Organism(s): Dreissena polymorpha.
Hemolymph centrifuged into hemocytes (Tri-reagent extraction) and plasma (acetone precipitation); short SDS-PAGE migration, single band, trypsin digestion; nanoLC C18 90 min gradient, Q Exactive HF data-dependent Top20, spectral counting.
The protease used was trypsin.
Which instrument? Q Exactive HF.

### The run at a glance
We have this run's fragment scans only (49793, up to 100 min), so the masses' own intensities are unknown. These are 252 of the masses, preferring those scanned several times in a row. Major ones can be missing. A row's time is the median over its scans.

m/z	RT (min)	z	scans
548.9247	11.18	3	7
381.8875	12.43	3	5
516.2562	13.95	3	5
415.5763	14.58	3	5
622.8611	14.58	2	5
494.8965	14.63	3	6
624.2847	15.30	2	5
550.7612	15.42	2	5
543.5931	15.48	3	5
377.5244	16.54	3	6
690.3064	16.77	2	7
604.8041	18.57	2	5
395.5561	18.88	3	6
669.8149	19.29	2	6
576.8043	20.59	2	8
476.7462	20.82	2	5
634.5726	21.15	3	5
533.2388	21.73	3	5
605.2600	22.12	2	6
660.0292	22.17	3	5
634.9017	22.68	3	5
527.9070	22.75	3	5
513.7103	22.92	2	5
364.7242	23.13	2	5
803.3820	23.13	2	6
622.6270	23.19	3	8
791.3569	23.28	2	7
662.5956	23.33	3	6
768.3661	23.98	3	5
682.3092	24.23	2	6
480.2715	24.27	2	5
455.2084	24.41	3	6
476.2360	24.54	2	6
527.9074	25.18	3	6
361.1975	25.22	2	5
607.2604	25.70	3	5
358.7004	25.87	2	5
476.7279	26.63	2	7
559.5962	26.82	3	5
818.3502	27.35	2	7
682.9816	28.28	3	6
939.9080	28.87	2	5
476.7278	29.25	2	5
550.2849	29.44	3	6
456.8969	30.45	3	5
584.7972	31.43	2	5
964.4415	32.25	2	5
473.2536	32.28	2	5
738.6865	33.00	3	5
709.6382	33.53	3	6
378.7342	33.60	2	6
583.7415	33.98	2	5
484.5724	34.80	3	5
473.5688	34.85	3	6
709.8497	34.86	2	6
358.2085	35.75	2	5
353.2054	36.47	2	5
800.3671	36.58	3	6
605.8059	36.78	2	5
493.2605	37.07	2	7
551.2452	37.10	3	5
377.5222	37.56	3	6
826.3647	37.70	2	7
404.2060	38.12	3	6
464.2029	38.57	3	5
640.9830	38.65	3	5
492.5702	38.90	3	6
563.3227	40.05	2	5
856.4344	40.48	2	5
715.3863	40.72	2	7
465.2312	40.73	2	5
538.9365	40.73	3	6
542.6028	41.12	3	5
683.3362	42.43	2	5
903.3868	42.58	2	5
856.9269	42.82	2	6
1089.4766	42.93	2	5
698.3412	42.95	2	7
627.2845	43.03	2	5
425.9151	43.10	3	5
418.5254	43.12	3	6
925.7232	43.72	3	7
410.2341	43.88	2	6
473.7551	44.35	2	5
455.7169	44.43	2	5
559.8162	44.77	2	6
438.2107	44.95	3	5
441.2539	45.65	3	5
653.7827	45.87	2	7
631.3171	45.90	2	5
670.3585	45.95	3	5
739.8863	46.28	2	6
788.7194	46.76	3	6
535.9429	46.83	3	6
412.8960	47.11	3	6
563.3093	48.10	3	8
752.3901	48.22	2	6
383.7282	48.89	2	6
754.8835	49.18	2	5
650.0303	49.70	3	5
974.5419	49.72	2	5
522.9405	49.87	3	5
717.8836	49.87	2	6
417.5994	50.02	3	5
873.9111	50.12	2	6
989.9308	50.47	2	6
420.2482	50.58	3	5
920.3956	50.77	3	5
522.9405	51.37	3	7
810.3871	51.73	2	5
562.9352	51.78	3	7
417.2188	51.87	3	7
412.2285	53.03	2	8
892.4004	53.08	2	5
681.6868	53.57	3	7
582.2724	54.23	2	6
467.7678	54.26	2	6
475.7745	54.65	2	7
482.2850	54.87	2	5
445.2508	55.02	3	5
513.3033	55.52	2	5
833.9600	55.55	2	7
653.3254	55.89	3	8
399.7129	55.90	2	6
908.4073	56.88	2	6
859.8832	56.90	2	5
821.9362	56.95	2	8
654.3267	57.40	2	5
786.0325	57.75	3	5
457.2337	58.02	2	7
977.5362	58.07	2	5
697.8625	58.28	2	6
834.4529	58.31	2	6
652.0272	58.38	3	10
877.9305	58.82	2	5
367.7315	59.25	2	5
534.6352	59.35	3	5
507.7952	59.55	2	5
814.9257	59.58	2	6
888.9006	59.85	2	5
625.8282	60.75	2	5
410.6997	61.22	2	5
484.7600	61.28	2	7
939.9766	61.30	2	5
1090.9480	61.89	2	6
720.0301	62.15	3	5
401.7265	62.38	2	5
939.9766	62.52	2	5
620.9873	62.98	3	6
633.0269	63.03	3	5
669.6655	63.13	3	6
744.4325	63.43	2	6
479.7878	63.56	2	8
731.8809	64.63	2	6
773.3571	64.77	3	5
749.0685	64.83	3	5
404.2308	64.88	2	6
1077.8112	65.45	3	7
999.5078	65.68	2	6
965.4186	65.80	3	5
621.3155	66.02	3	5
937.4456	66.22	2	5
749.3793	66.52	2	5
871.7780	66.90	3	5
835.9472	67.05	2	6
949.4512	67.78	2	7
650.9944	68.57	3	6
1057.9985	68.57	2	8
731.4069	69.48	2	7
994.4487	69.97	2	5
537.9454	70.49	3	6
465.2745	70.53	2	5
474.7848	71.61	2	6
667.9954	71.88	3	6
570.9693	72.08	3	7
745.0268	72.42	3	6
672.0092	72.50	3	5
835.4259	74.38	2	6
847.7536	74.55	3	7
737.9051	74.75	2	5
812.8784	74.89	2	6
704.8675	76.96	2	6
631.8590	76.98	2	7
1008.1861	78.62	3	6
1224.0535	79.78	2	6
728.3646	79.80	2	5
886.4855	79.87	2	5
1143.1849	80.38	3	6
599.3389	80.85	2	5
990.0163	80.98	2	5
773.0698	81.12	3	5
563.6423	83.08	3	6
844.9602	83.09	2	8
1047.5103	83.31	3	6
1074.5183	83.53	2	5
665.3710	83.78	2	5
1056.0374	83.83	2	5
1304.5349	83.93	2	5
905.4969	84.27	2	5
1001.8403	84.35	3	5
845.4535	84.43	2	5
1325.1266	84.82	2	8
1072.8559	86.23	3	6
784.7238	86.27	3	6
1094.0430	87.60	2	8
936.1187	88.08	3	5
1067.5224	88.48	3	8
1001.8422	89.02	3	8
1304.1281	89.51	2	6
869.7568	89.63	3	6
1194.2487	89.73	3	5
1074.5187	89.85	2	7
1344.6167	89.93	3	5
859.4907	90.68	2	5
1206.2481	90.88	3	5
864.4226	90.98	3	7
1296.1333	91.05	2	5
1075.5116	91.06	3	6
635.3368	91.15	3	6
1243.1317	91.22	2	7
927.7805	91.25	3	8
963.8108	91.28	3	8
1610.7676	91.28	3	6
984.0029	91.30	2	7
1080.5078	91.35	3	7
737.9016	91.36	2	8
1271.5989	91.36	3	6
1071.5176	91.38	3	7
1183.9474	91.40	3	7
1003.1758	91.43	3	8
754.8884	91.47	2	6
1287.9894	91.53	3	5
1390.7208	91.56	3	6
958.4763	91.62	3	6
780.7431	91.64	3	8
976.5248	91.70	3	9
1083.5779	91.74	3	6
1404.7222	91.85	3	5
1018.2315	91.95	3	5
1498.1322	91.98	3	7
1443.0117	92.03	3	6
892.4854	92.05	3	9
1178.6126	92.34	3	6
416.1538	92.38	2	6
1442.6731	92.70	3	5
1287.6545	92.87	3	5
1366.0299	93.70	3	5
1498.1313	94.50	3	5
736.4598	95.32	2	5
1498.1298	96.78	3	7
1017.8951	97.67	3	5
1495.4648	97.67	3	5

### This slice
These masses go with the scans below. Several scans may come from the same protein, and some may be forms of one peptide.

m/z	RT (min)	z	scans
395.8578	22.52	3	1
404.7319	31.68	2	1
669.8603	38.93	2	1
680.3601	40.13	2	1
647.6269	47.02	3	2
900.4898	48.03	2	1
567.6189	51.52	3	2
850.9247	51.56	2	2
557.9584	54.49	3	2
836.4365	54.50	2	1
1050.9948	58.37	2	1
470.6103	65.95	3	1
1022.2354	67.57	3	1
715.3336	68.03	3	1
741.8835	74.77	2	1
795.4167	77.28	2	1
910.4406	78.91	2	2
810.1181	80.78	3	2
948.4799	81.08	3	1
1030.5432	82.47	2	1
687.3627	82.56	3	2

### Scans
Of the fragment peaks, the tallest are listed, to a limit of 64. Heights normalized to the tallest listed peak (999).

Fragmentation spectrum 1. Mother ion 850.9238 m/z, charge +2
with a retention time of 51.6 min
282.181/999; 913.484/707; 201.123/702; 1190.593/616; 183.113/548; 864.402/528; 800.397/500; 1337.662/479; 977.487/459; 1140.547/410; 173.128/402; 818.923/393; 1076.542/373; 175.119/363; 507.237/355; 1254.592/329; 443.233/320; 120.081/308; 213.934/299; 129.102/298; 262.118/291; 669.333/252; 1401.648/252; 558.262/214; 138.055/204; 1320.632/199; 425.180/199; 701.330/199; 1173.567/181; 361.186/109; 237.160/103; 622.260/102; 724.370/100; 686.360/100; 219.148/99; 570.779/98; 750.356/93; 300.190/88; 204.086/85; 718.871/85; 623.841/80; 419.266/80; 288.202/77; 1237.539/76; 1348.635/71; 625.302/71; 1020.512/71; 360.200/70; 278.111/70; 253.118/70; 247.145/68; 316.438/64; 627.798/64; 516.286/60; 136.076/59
Peak assignments:
| m/z | ion |
|---|---|
| 120.081 | imm F |
| 136.076 | imm Y |
| 173.128 | a2 |
| 175.119 | y1 |
| 183.113 | b2-H2O |
| 201.123 | b2 |
| 219.148 | int VF-CO |
| 247.145 | int VF |
| 262.118 | int FN |
| 278.111 | int NY |
| 282.181 | b3-H2O |
| 300.190 | b3 |
| 360.200 | y3 |
| 361.186 | int VFN |
| 425.180 | int FNY |
| 443.233 | y4-CH4SO |
| 507.237 | y4 |
| 558.262 | y5-CH4SO |
| 570.779 | y9++ |
| 622.260 | y5 |
| 627.798 | y10++ |
| 669.333 | y11-CH4SO++ |
| 686.360 | y6-CH4SO |
| 701.330 | y11++ |
| 724.370 | b6 |
| 750.356 | y6 |
| 800.397 | y7-CH4SO |
| 818.923 | precursor-CH4SO++ |
| 864.402 | y7 |
| 913.484 | y8-CH4SO |
| 977.487 | y8 |
| 1076.542 | y9-CH4SO |
| 1140.547 | y9 |
| 1190.593 | y10-CH4SO |
| 1254.592 | y10 |
| 1337.662 | y11-CH4SO |
| 1401.648 | y11 |
Candidate: VTVFNYINKDM[Oxidation]NAR
Assignment confidence: 0.99
Other possibilities: n/a

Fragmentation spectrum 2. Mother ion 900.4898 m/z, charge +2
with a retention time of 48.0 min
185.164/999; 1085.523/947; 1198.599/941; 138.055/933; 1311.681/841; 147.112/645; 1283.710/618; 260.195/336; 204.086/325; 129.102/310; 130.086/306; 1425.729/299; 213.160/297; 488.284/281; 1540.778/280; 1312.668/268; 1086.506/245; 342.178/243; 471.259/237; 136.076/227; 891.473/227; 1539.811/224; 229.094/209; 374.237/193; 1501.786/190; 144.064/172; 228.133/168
Peak assignments:
| m/z | ion |
|---|---|
| 129.102 | y1-H2O |
| 130.086 | y1-NH3 |
| 147.112 | y1 |
| 185.164 | a2 |
| 213.160 | b2 |
| 228.133 | int IN |
| 229.094 | int NN |
| 260.195 | y2 |
| 342.178 | int INN |
| 374.237 | y3 |
| 471.259 | y4-NH3 |
| 488.284 | y4 |
| 891.473 | precursor-NH3++ |
| 1085.523 | b9 |
| 1198.599 | b10 |
| 1311.681 | b11 |
| 1425.729 | b12 |
Candidate: LVENTERNELINNLK selected as M+1
Assignment confidence: 0.99
Other possibilities: n/a

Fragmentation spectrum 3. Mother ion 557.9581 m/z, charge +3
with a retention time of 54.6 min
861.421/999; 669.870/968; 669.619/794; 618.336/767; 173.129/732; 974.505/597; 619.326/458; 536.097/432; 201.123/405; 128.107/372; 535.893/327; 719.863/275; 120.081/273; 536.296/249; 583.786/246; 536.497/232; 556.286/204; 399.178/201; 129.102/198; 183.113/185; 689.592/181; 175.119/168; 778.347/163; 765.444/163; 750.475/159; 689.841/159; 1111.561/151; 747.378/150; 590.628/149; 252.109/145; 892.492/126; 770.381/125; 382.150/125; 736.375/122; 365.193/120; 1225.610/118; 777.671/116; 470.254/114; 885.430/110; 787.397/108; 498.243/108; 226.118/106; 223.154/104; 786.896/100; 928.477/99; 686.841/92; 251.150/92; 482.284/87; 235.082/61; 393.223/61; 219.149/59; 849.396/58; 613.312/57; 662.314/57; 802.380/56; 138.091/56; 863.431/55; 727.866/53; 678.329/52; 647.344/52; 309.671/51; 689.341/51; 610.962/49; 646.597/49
Peak assignments:
| m/z | ion |
|---|---|
| 120.081 | imm F |
| 173.129 | a2 |
| 175.119 | y1 |
| 183.113 | b2-H2O |
| 201.123 | b2 |
| 223.154 | int HI-CO |
| 226.118 | int PQ |
| 251.150 | int HI |
| 252.109 | int NH |
| 309.671 | y5++ |
| 365.193 | int NHI |
| 393.223 | y3 |
| 399.178 | int FNH |
| 498.243 | int VFNH |
| 556.286 | y9++ |
| 613.312 | y10++ |
| 618.336 | y5 |
| 678.329 | y11-NH3++ |
| 686.841 | y11++ |
| 727.866 | y12-NH3++ |
| 736.375 | y12++ |
| 747.378 | y6 |
| 786.896 | y13++ |
| 787.397 | y13++ isotope |
| 861.421 | y7 |
| 974.505 | y8 |
| 1111.561 | y9 |
| 1225.610 | y10 |
Candidate: VTVFNHINEPQFAR
Assignment confidence: 0.75
Other possibilities: something unlisted (confidence 0.25)

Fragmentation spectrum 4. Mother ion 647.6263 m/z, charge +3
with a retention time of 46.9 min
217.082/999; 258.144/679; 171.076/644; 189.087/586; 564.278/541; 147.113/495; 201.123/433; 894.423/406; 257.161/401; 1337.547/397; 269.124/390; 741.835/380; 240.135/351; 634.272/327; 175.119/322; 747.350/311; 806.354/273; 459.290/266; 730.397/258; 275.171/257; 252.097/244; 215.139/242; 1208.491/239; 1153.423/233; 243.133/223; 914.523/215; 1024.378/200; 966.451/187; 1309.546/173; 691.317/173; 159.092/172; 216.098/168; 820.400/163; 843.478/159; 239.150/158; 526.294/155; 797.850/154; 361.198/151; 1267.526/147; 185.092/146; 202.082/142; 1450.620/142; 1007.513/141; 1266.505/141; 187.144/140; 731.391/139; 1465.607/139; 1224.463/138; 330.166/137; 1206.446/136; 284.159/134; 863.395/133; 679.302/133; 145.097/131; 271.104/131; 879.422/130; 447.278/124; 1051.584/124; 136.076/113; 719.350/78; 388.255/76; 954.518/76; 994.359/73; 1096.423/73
Peak assignments:
| m/z | ion |
|---|---|
| 147.113 | y1 |
| 189.087 | a2 |
| 217.082 | b2 |
| 257.161 | y2-H2O |
| 258.144 | y2-NH3 |
| 275.171 | y2 |
| 330.166 | b3 |
| 361.198 | y6++ |
| 388.255 | y3 |
| 459.290 | y4 |
| 691.317 | y11++ |
| 741.835 | y12++ |
| 797.850 | y13-NH3++ |
| 806.354 | y13++ |
Candidate: TDIETNC[Carbamidomethyl]DDRFDALQK
Assignment confidence: 0.99
Other possibilities: n/a
Apparently also in the isolation window: DDPSSIDPYER [z=2] - y1 175.119, y4 564.278, y5 679.302, y7 879.422, y8 966.451

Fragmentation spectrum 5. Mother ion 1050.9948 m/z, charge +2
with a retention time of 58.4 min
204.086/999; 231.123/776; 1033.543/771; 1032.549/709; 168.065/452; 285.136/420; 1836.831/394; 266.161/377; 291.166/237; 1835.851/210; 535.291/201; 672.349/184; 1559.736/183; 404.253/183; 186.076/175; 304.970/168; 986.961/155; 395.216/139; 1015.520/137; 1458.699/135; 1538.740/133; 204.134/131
Peak assignments:
| m/z | ion |
|---|---|
| 204.134 | y2 |
| 266.161 | b2 |
| 291.166 | y3 |
| 395.216 | b3-H2O |
| 404.253 | y4 |
| 535.291 | y5 |
| 672.349 | y6 |
| 986.961 | y16++ |
| 1458.699 | y12 |
| 1559.736 | y13 |
| 1835.851 | y15 |
Candidate: KHFETSFFFEEHMISGK
Assignment confidence: 0.99
Other possibilities: n/a

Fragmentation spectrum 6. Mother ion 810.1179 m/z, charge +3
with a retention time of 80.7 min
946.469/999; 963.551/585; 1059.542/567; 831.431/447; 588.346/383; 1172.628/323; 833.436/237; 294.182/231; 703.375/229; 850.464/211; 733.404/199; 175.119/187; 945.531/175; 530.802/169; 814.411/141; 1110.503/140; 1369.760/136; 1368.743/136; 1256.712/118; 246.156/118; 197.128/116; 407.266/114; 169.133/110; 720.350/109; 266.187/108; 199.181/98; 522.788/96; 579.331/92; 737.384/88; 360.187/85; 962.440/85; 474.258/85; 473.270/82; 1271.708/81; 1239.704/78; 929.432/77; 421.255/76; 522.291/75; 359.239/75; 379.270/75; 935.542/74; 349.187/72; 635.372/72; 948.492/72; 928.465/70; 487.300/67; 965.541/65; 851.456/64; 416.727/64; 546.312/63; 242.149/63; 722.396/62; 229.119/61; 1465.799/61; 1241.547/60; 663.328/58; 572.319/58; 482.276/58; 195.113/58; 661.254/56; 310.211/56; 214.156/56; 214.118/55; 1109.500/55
Peak assignments: none made
Candidate: no peptide assigned

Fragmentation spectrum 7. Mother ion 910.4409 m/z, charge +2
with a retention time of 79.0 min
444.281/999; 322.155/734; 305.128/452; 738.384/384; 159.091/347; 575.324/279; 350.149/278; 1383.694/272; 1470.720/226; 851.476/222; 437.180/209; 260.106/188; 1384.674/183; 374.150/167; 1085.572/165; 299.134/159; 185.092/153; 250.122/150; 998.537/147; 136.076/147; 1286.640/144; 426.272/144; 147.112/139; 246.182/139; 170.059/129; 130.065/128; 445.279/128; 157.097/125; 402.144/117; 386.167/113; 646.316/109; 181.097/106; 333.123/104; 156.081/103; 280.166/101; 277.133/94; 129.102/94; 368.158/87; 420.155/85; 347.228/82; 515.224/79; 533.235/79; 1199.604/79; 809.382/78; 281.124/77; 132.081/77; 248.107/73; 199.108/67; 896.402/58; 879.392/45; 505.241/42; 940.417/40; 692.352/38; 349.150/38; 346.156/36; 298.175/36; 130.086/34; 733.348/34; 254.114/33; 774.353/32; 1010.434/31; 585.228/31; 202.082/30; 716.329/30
Peak assignments:
| m/z | ion |
|---|---|
| 129.102 | y1-H2O |
| 130.086 | y1-NH3 |
| 136.076 | imm Y |
| 147.112 | y1 |
| 157.097 | int SP-CO |
| 159.091 | imm W |
| 181.097 | int PT-H2O |
| 185.092 | int SP |
| 199.108 | int PT |
| 202.082 | int SN |
| 246.182 | y2 |
| 280.166 | int PTV-H2O |
| 281.124 | int PSN-H2O |
| 298.175 | int PTV |
| 299.134 | int PSN |
| 322.155 | a2 |
| 347.228 | y3 |
| 349.150 | int NSF |
| 350.149 | b2 |
| 386.167 | int SPSN |
| 426.272 | y4-H2O |
| 437.180 | b3 |
| 444.281 | y4 |
| 533.235 | int PSNSF |
| 575.324 | y5 |
| 646.316 | int PSNSFI |
| 692.352 | y12++ |
| 738.384 | y6 |
| 851.476 | y7 |
| 998.537 | y8 |
| 1085.572 | y9 |
| 1199.604 | y10 |
| 1286.640 | y11 |
| 1383.694 | y12 |
| 1470.720 | y13 |
Candidate: WYSPSNSFIYMPTVK
Assignment confidence: 0.75
Other possibilities: something unlisted (confidence 0.25)

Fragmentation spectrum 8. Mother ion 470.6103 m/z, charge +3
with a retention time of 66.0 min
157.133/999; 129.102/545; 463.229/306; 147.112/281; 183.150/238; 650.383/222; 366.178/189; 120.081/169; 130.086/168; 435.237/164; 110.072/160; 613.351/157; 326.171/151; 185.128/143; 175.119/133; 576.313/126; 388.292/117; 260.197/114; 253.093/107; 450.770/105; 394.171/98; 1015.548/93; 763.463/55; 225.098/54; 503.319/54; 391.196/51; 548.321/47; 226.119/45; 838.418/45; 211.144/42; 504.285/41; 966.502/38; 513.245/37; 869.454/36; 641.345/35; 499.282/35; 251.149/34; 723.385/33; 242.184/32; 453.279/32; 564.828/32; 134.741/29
Peak assignments:
| m/z | ion |
|---|---|
| 110.072 | imm H |
| 120.081 | imm F |
| 129.102 | y1-H2O |
| 130.086 | y1-NH3 |
| 147.112 | y1 |
| 157.133 | a2 |
| 183.150 | int IP-CO |
| 185.128 | b2 |
| 211.144 | int IP |
| 225.098 | int DH-CO |
| 242.184 | y2-H2O |
| 251.149 | int HI |
| 253.093 | int DH |
| 260.197 | y2 |
| 326.171 | int PLD |
| 366.178 | int LDH |
| 388.292 | y3 |
| 391.196 | int FDK |
| 450.770 | y7++ |
| 463.229 | int PLDH |
| 499.282 | y8-H2O++ |
| 503.319 | y4 |
| 504.285 | int IFDK |
| 513.245 | int DHIF |
| 564.828 | y9++ |
| 576.313 | int PLDHI |
| 613.351 | y10++ |
| 650.383 | y5 |
| 723.385 | int PLDHIF |
| 763.463 | y6 |
| 1015.548 | y8 |
Candidate: AIPLDHIFDKIK
Assignment confidence: 0.99
Other possibilities: n/a

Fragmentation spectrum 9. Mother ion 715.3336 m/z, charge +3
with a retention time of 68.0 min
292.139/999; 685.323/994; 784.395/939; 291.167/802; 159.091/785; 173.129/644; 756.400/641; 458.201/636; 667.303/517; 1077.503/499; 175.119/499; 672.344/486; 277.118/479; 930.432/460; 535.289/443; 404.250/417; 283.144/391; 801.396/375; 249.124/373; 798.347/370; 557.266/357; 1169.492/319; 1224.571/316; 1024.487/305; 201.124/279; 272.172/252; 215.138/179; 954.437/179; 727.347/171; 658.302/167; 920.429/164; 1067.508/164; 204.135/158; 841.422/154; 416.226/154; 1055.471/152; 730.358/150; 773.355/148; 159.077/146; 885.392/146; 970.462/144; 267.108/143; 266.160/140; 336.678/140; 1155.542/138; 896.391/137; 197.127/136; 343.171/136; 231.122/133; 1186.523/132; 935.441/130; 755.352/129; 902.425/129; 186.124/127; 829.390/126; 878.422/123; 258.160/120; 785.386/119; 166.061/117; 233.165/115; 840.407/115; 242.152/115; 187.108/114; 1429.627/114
Peak assignments:
| m/z | ion |
|---|---|
| 186.124 | y2-H2O |
| 187.108 | y2-NH3 |
| 204.135 | y2 |
| 291.167 | y3 |
| 292.139 | b2-NH3 |
| 336.678 | y6++ |
| 404.250 | y4 |
| 535.289 | y5 |
| 658.302 | y16+++ |
| 672.344 | y6 |
| 755.352 | b6-H2O |
| 773.355 | b6 |
| 801.396 | y7 |
| 902.425 | b7-H2O |
| 920.429 | b7 |
| 930.432 | y8 |
| 1067.508 | b8 |
| 1077.503 | y9 |
| 1224.571 | y10 |
Candidate: K[Carbamyl]HFETSFFFEEHMISGK
Assignment confidence: 0.45
Other possibilities: [Carbamyl]-KHFETSFFFEEHMISGK (confidence 0.35); something unlisted (confidence 0.20)
Same sequence; the site is what is uncertain.

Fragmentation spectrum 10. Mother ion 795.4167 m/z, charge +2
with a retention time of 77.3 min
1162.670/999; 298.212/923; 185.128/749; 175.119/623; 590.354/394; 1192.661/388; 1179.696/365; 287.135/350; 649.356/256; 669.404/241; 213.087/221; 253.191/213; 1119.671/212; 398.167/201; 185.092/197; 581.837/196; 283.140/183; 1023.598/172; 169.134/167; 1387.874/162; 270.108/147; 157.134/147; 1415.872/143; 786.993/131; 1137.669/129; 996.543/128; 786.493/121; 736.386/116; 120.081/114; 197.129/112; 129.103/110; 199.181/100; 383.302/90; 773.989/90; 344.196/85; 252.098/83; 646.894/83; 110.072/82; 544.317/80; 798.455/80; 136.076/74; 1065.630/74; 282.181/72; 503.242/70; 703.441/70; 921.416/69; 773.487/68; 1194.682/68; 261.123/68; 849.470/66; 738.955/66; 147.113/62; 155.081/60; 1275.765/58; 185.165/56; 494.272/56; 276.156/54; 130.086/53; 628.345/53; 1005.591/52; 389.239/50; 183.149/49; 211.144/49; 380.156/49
Peak assignments:
| m/z | ion |
|---|---|
| 120.081 | imm F |
| 129.103 | y1-H2O |
| 130.086 | y1-NH3 |
| 136.076 | imm Y |
| 147.113 | y1 |
| 185.092 | a2 |
| 213.087 | b2 |
| 252.098 | b3-H2O |
| 270.108 | b3 |
| 276.156 | y2 |
| 283.140 | int PGQ |
| 344.196 | int PVF |
| 380.156 | b4-H2O |
| 389.239 | y3 |
| 398.167 | b4 |
| 544.317 | int PVFLS |
| 649.356 | y5 |
| 736.386 | y6 |
| 849.470 | y7 |
| 996.543 | y8 |
| 1192.661 | y10 |
Candidate: DPGQPVFLSPYIEK
Assignment confidence: 0.99
Other possibilities: n/a

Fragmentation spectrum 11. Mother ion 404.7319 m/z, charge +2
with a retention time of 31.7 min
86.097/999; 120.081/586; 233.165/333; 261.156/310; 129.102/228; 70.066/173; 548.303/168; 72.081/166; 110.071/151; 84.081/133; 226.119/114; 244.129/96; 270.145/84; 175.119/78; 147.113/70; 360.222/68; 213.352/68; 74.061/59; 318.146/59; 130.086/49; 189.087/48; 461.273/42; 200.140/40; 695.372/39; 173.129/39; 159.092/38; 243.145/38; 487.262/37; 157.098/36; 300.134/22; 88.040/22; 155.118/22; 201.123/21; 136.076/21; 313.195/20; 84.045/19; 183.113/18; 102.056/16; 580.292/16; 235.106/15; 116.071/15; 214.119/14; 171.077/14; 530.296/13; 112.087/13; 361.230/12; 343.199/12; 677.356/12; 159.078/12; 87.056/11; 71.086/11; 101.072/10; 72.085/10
Peak assignments:
| m/z | ion |
|---|---|
| 72.081 | imm V |
| 74.061 | imm T |
| 84.081 | imm K-NH3 |
| 86.097 | imm L/I |
| 87.056 | imm N |
| 120.081 | imm F |
| 129.102 | y1-H2O |
| 130.086 | y1-NH3 |
| 147.113 | y1 |
| 171.077 | int ST-H2O |
| 173.129 | int TV-CO |
| 183.113 | int TV-H2O |
| 189.087 | int ST |
| 201.123 | int TV |
| 214.119 | int VN |
| 233.165 | a2 |
| 235.106 | int FS |
| 243.145 | b2-H2O |
| 244.129 | y2-NH3 |
| 261.156 | b2 |
| 343.199 | y3-NH3 |
| 360.222 | y3 |
| 461.273 | y4 |
| 530.296 | b5-H2O |
| 548.303 | b5 |
| 677.356 | y6-H2O |
| 695.372 | y6 |
Candidate: LFSTVNK
Assignment confidence: 0.99
Other possibilities: n/a

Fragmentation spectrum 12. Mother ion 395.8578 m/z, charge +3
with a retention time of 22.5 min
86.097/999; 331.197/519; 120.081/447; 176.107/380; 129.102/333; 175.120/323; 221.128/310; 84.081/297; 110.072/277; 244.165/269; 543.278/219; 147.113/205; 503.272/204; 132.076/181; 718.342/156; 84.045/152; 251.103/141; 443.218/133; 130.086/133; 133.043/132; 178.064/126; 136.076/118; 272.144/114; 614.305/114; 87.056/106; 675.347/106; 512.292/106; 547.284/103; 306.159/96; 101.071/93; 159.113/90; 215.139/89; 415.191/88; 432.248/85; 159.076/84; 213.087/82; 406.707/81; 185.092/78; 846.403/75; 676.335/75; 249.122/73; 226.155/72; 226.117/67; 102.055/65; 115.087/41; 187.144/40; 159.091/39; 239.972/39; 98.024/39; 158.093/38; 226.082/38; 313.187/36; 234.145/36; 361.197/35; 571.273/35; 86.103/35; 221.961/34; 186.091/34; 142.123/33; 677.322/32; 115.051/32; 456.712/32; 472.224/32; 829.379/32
Peak assignments:
| m/z | ion |
|---|---|
| 84.045 | imm Q-NH3 |
| 87.056 | a1 |
| 101.071 | imm Q |
| 110.072 | imm H |
| 120.081 | imm F |
| 158.093 | y1-NH3 |
| 175.120 | y1 |
| 226.082 | b2-NH3 |
| 306.159 | y2 |
| 415.191 | y6-NH3++ |
| 443.218 | y3 |
| 472.224 | y7++ |
| 571.273 | y4 |
| 718.342 | y5 |
| 829.379 | y6-NH3 |
| 846.403 | y6 |
Candidate: NQPQFQHMR
Assignment confidence: 0.99
Other possibilities: n/a

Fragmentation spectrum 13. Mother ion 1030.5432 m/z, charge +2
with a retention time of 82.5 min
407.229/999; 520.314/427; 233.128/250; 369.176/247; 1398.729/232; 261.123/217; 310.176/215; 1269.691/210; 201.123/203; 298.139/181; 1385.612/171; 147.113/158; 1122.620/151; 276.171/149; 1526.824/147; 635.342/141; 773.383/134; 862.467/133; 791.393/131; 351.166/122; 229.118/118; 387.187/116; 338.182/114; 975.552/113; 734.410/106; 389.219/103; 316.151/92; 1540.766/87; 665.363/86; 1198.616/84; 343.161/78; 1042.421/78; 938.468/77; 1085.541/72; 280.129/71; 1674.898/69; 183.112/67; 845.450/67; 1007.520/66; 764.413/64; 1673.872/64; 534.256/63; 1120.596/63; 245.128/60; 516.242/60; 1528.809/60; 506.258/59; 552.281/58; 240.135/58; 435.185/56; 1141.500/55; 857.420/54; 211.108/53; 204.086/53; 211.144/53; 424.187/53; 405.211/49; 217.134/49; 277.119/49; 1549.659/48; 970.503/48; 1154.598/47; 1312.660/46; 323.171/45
Peak assignments:
| m/z | ion |
|---|---|
| 147.113 | y1 |
| 201.123 | a2 |
| 211.108 | b2-H2O |
| 211.144 | int LP |
| 229.118 | b2 |
| 233.128 | int PY-CO |
| 261.123 | int PY |
| 276.171 | int FK |
| 277.119 | int EF |
| 298.139 | b3-H2O |
| 310.176 | y2 |
| 316.151 | b3 |
| 343.161 | int QVD |
| 369.176 | b4-H2O |
| 387.187 | b4 |
| 389.219 | y3-H2O |
| 405.211 | int FKE |
| 407.229 | y3 |
| 424.187 | int EFF |
| 506.258 | a5 |
| 516.242 | b5-H2O |
| 520.314 | y4 |
| 534.256 | b5 |
| 552.281 | int FKEF |
| 635.342 | y5 |
| 734.410 | y6 |
| 773.383 | b7-H2O |
| 791.393 | b7 |
| 862.467 | y7 |
| 938.468 | b8 |
| 975.552 | y8 |
| 1085.541 | b9 |
| 1122.620 | y9 |
| 1198.616 | b10 |
| 1269.691 | y10 |
| 1398.729 | y11 |
| 1526.824 | y12 |
| 1540.766 | b13 |
Candidate: EVSAFKEFFIQVDLPYK
Assignment confidence: 0.99
Other possibilities: n/a

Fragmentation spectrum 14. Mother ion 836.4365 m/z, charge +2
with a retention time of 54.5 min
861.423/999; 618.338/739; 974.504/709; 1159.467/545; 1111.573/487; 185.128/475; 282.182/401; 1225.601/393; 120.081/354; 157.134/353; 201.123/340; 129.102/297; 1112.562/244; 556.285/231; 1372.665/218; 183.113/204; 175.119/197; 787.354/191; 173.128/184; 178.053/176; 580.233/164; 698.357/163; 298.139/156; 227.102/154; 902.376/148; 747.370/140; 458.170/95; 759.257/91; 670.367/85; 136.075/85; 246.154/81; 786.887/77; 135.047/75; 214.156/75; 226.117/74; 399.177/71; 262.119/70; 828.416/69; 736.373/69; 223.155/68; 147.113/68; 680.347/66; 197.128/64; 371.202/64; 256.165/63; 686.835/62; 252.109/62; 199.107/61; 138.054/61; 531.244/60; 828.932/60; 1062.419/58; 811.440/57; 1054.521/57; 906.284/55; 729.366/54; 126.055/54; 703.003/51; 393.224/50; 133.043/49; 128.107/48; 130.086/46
Peak assignments:
| m/z | ion |
|---|---|
| 120.081 | imm F |
| 173.128 | a2 |
| 175.119 | y1 |
| 183.113 | b2-H2O |
| 199.107 | int EP-CO |
| 201.123 | b2 |
| 226.117 | int PQ |
| 227.102 | int EP |
| 246.154 | y2 |
| 252.109 | int NH |
| 262.119 | int FN |
| 282.182 | b3-H2O |
| 393.224 | y3 |
| 399.177 | int FNH |
| 556.285 | y9++ |
| 618.338 | y5 |
| 670.367 | a6 |
| 680.347 | b6-H2O |
| 686.835 | y11++ |
| 698.357 | b6 |
| 729.366 | y6-H2O |
| 736.373 | y12++ |
| 747.370 | y6 |
| 786.887 | y13++ |
| 811.440 | b7 |
| 861.423 | y7 |
| 974.504 | y8 |
| 1054.521 | b9 |
| 1111.573 | y9 |
| 1225.601 | y10 |
| 1372.665 | y11 |
Candidate: VTVFNHINEPQFAR
Assignment confidence: 0.75
Other possibilities: something unlisted (confidence 0.25)

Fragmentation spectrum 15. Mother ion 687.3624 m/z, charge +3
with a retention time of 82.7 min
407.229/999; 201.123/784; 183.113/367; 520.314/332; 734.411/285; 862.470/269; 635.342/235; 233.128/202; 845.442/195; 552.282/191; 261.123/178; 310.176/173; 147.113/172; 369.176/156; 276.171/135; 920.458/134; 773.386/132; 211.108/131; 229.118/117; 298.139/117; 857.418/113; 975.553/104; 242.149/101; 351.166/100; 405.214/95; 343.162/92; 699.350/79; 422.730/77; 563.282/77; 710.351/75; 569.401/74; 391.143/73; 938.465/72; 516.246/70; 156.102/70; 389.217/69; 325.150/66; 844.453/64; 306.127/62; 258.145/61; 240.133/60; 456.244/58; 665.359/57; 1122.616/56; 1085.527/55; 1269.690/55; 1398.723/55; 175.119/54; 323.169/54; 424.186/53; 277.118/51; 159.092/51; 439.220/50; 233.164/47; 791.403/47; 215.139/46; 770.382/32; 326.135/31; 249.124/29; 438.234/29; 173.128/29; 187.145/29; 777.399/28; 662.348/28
Same neutral mass as scan 13, at another charge and at about the same time. Shared peaks include scan 13's y4, y5, y6, y7, y8, y9, y10 and y11.
Peak assignments:
| m/z | ion |
|---|---|
| 147.113 | y1 |
| 201.123 | a2 |
| 211.108 | b2-H2O |
| 229.118 | b2 |
| 233.128 | int PY-CO |
| 240.133 | int KE-H2O |
| 242.149 | int IQ |
| 249.124 | int EF-CO |
| 258.145 | int KE |
| 261.123 | int PY |
| 276.171 | int FK |
| 277.118 | int EF |
| 298.139 | b3-H2O |
| 310.176 | y2 |
| 323.169 | b6-NH3++ |
| 343.162 | int QVD |
| 369.176 | b4-H2O |
| 389.217 | y3-H2O |
| 405.214 | int FKE |
| 407.229 | y3 |
| 422.730 | y7-H2O++ |
| 424.186 | int EFF |
| 456.244 | int IQVD |
| 516.246 | b5-H2O |
| 520.314 | y4 |
| 552.282 | int FKEF |
| 635.342 | y5 |
| 662.348 | b6 |
| 734.411 | y6 |
| 773.386 | b7-H2O |
| 791.403 | b7 |
| 844.453 | y7-H2O |
| 845.442 | y7-NH3 |
| 862.470 | y7 |
| 920.458 | b8-H2O |
| 938.465 | b8 |
| 975.553 | y8 |
| 1085.527 | b9 |
| 1122.616 | y9 |
| 1269.690 | y10 |
| 1398.723 | y11 |
Candidate: EVSAFKEFFIQVDLPYK
Assignment confidence: 0.99
Other possibilities: n/a

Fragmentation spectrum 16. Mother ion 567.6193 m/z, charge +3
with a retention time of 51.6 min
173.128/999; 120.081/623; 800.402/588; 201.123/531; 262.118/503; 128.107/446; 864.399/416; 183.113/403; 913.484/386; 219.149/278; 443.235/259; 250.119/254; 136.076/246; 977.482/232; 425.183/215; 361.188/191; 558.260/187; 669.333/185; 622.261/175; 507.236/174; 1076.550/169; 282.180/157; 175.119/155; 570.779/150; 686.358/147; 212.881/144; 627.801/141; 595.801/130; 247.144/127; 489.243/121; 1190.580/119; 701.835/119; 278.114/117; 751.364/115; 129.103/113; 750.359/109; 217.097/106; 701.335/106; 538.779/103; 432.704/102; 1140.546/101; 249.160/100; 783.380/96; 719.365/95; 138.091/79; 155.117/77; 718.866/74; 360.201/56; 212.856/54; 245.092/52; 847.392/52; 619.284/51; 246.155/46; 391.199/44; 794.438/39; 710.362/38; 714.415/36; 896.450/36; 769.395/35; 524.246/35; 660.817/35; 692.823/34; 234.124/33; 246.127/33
The same neutral mass as scan 1, at another charge and at about the same time. The peaks in common include that scan's y5, y6, y7, y8, y9, y9++, y10++ and y11++.
Peak assignments:
| m/z | ion |
|---|---|
| 120.081 | imm F |
| 136.076 | imm Y |
| 173.128 | a2 |
| 175.119 | y1 |
| 183.113 | b2-H2O |
| 201.123 | b2 |
| 219.149 | int VF-CO |
| 234.124 | int FN-CO |
| 246.155 | y2 |
| 247.144 | int VF |
| 250.119 | int NY-CO |
| 262.118 | int FN |
| 278.114 | int NY |
| 282.180 | b3-H2O |
| 360.201 | y3 |
| 361.188 | int VFN |
| 391.199 | int NYI |
| 425.183 | int FNY |
| 432.704 | y7++ |
| 443.235 | y4-CH4SO |
| 489.243 | y8++ |
| 507.236 | y4 |
| 524.246 | int VFNY |
| 538.779 | y9-CH4SO++ |
| 558.260 | y5-CH4SO |
| 570.779 | y9++ |
| 595.801 | y10-CH4SO++ |
| 619.284 | y10-NH3++ |
| 622.261 | y5 |
| 627.801 | y10++ |
| 669.333 | y11-CH4SO++ |
| 686.358 | y6-CH4SO |
| 692.823 | y11-NH3++ |
| 701.335 | y11++ |
| 701.835 | y11++ isotope |
| 750.359 | y6 |
| 800.402 | y7-CH4SO |
| 864.399 | y7 |
| 913.484 | y8-CH4SO |
| 977.482 | y8 |
| 1076.550 | y9-CH4SO |
| 1140.546 | y9 |
Candidate: VTVFNYINKDM[Oxidation]NAR
Assignment confidence: 0.99
Other possibilities: n/a

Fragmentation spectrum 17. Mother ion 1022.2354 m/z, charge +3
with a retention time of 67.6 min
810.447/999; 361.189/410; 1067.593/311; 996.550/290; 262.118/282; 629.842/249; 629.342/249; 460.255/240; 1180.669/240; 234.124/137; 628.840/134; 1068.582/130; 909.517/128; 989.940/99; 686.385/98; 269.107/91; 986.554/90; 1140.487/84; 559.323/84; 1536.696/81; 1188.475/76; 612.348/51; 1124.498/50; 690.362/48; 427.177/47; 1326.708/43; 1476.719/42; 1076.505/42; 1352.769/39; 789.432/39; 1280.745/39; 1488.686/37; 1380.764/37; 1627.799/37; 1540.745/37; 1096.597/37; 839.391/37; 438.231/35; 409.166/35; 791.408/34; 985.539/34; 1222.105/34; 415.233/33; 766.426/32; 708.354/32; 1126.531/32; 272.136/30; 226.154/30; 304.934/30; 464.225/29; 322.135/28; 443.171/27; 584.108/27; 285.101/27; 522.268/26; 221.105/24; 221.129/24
Peak assignments:
| m/z | ion |
|---|---|
| 226.154 | int KP |
| 234.124 | a2 |
| 262.118 | b2 |
| 361.189 | b3 |
| 438.231 | int PTPAA |
| 460.255 | b4 |
| 559.323 | b5 |
| 612.348 | y6 |
| 690.362 | b6 |
| 789.432 | b7 |
| 810.447 | y8 |
| 909.517 | y9 |
| 996.550 | y10 |
| 1067.593 | y11 |
| 1180.669 | y12 |
| 1352.769 | y27++ |
Candidate: NFVVVMVTKPKPAADSTVIASVPTPAAPTR
Assignment confidence: 0.90
Other possibilities: n/a

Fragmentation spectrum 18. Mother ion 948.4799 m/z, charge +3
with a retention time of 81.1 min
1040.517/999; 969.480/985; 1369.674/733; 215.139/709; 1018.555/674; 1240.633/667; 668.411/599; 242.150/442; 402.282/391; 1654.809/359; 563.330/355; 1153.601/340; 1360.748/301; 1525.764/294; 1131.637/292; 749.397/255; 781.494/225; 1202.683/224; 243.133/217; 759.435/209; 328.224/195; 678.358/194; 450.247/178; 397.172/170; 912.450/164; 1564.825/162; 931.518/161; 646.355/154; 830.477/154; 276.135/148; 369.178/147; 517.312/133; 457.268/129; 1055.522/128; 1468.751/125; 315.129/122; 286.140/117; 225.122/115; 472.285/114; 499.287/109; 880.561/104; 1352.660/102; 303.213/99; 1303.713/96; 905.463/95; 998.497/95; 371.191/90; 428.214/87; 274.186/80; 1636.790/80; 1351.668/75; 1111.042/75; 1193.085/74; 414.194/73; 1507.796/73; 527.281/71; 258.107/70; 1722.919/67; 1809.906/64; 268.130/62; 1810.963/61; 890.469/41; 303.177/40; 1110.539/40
Peak assignments:
| m/z | ion |
|---|---|
| 274.186 | y2 |
| 472.285 | y4 |
| 668.411 | y6 |
| 781.494 | y7 |
| 880.561 | y8 |
Candidate: AKDIIDTTDFGQDYTDYVIPVPTVR selected as M+1
Assignment confidence: 0.60
Other possibilities: something unlisted (confidence 0.40)

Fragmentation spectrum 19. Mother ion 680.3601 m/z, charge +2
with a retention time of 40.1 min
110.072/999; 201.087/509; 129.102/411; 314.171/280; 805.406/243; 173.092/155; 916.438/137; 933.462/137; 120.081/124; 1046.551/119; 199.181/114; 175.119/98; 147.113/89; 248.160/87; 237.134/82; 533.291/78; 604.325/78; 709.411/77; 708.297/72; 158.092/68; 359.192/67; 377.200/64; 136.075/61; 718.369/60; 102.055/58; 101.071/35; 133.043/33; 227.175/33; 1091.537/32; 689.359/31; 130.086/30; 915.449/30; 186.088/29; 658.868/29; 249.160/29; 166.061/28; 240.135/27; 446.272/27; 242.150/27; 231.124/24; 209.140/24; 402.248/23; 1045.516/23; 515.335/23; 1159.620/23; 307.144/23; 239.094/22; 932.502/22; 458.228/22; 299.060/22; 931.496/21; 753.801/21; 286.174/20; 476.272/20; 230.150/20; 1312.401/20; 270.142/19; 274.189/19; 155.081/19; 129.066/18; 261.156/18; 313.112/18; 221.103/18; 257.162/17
Peak assignments:
| m/z | ion |
|---|---|
| 101.071 | imm Q |
| 102.055 | imm E |
| 129.066 | int AG |
| 129.102 | y1-H2O |
| 130.086 | y1-NH3 |
| 147.113 | y1 |
| 158.092 | int NA-CO |
| 173.092 | a2 |
| 186.088 | int NA |
| 199.181 | int LL-CO |
| 201.087 | b2 |
| 227.175 | int LL |
| 230.150 | y2-H2O |
| 242.150 | int LQ |
| 248.160 | y2 |
| 286.174 | a3 |
| 314.171 | b3 |
| 359.192 | y3-H2O |
| 377.200 | y3 |
| 458.228 | y9-H2O++ |
| 476.272 | y4 |
| 533.291 | y5 |
| 604.325 | y6 |
| 718.369 | y7 |
| 805.406 | y8 |
| 915.449 | y9-H2O |
| 916.438 | y9-NH3 |
| 933.462 | y9 |
| 1046.551 | y10 |
| 1159.620 | y11 |
Candidate: AELLQSNAGVETK
Assignment confidence: 0.70
Other possibilities: AELIQSNAGVETK (confidence 0.25)
Leucine and isoleucine cannot be told apart here.

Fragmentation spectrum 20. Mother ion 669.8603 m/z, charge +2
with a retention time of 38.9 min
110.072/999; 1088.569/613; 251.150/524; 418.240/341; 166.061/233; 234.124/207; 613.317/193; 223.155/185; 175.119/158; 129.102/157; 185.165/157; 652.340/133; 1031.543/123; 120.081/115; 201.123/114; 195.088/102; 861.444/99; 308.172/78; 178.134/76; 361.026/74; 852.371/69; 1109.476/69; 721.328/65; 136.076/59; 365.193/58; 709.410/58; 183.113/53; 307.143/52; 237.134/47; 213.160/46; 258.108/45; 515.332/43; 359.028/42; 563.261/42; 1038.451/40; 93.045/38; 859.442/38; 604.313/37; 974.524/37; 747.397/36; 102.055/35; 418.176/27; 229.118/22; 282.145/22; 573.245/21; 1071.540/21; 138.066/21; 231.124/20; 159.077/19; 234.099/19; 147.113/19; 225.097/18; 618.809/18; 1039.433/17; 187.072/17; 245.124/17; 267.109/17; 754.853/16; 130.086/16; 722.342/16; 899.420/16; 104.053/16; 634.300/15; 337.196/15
Peak assignments:
| m/z | ion |
|---|---|
| 110.072 | imm H |
| 175.119 | y1 |
| 195.088 | int HG |
| 201.123 | int LD-CO |
| 223.155 | a2 |
| 229.118 | int LD |
| 245.124 | y2-NH3 |
| 251.150 | b2 |
| 308.172 | b3 |
| 337.196 | a4 |
| 365.193 | b4 |
| 418.240 | y4 |
| 604.313 | y12-H2O++ |
| 613.317 | y12++ |
| 747.397 | y7 |
| 861.444 | y8 |
| 974.524 | y9 |
| 1031.543 | y10 |
| 1071.540 | y11-NH3 |
| 1088.569 | y11 |
Candidate: LHGGLNTLDGVSR
Assignment confidence: 0.99
Other possibilities: n/a

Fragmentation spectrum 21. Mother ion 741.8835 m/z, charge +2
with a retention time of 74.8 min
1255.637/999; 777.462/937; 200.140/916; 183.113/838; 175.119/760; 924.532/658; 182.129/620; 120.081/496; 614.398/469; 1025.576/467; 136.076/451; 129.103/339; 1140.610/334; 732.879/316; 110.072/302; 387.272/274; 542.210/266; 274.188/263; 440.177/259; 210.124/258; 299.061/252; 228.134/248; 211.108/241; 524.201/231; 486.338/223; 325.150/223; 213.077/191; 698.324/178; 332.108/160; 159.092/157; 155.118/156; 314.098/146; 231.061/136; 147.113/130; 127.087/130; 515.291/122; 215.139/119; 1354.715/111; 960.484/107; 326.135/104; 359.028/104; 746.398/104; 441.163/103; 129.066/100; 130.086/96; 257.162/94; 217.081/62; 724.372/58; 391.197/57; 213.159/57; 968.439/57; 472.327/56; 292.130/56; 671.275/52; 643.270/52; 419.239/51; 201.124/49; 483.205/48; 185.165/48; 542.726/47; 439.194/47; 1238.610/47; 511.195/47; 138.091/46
Peak assignments:
| m/z | ion |
|---|---|
| 120.081 | imm F |
| 136.076 | imm Y |
| 175.119 | y1 |
| 185.165 | int VI-CO |
| 200.140 | a2 |
| 210.124 | b2-H2O |
| 211.108 | b2-NH3 |
| 213.159 | int VI |
| 217.081 | int DT |
| 228.134 | b2 |
| 231.061 | int DD |
| 257.162 | y2-NH3 |
| 274.188 | y2 |
| 292.130 | int YQ |
| 314.098 | int DDT-H2O |
| 325.150 | b3-H2O |
| 326.135 | b3-NH3 |
| 332.108 | int DDT |
| 387.272 | y3 |
| 391.197 | int YQV |
| 440.177 | b4-H2O |
| 441.163 | b4-NH3 |
| 486.338 | y4 |
| 542.210 | b5-NH3 |
| 614.398 | y5 |
| 732.879 | precursor-H2O++ |
| 777.462 | y6 |
| 924.532 | y7 |
| 1025.576 | y8 |
| 1140.610 | y9 |
| 1238.610 | y10-NH3 |
| 1255.637 | y10 |
Candidate: QVDDTFYQVIVR
Assignment confidence: 0.99
Other possibilities: n/a

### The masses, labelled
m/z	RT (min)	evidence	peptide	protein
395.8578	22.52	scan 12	NQPQFQHMR	UV excision repair protein RAD23 (A0A9D4BJI7)
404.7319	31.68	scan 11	LFSTVNK	Uncharacterized protein (A0A9D4C832)
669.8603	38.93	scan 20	LHGGLNTLDGVSR	Uncharacterized protein (A0A9D4C832)
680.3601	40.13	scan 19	AELLQSNAGVETK (I or L uncertain)	Uncharacterized protein (A0A9D4C832)
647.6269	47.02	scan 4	TDIETNC[Carbamidomethyl]DDRFDALQK	Uncharacterized protein (A0A9D4C832)
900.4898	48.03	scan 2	LVENTERNELINNLK selected as M+1	Uncharacterized protein (A0A9D4C832)
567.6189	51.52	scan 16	VTVFNYINKDM[Oxidation]NAR	Uncharacterized protein (A0A9D4I8P9)
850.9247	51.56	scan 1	VTVFNYINKDM[Oxidation]NAR	Uncharacterized protein (A0A9D4I8P9)
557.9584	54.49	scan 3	VTVFNHINEPQFAR (uncertain)	-
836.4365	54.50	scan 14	VTVFNHINEPQFAR (uncertain)	-
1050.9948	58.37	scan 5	KHFETSFFFEEHMISGK	Uncharacterized protein (A0A9D4I8P9)
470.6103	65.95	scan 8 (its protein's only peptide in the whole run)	AIPLDHIFDKIK	Peptidase C14 caspase domain-containing protein (A0A9D4EMG6) (rests on one peptide)
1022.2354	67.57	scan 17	NFVVVMVTKPKPAADSTVIASVPTPAAPTR	UV excision repair protein RAD23 (A0A9D4BJI7)
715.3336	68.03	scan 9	K[Carbamyl]HFETSFFFEEHMISGK (only a guess)	Uncharacterized protein (A0A9D4I8P9), if the peptide is right
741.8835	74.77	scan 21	QVDDTFYQVIVR	Carboxypeptidase (A0A9D4C0Z6)
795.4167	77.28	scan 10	DPGQPVFLSPYIEK	Carboxypeptidase (A0A9D4C0Z6)
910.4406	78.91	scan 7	WYSPSNSFIYMPTVK (uncertain)	-
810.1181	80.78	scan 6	not assigned	-
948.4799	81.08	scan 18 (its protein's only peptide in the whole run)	AKDIIDTTDFGQDYTDYVIPVPTVR selected as M+1 (uncertain)	Peptidase C14 caspase domain-containing protein (A0A9D4EMG6), if the peptide is right (rests on one peptide)
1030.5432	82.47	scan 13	EVSAFKEFFIQVDLPYK	Uncharacterized protein (A0A9D4I8P9)
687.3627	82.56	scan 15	EVSAFKEFFIQVDLPYK	Uncharacterized protein (A0A9D4I8P9)

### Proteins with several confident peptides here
- Scans 1, 5, 13, 15 and 16: 3 peptides of Uncharacterized protein (DPMN_187041, A0A9D4I8P9). These scans cover residues 774-790, 825-841 and 852-865 of its 896 residues. Scan 9 may belong here too.
- Scans 2, 4, 11, 19 and 20: 5 peptides of Uncharacterized protein (DPMN_061560, A0A9D4C832). These scans cover residues 112-118, 132-147, 217-244 and 306-318 of its 334 residues.
- Scans 10 and 21: 2 peptides of Carboxypeptidase (DPMN_057838, A0A9D4C0Z6). These scans cover residues 40-53 and 438-449 of its 477 residues.
- Scans 12 and 17: 2 peptides of UV excision repair protein RAD23 (DPMN_084729, A0A9D4BJI7). These scans cover residues 68-97 and 285-293 of its 404 residues.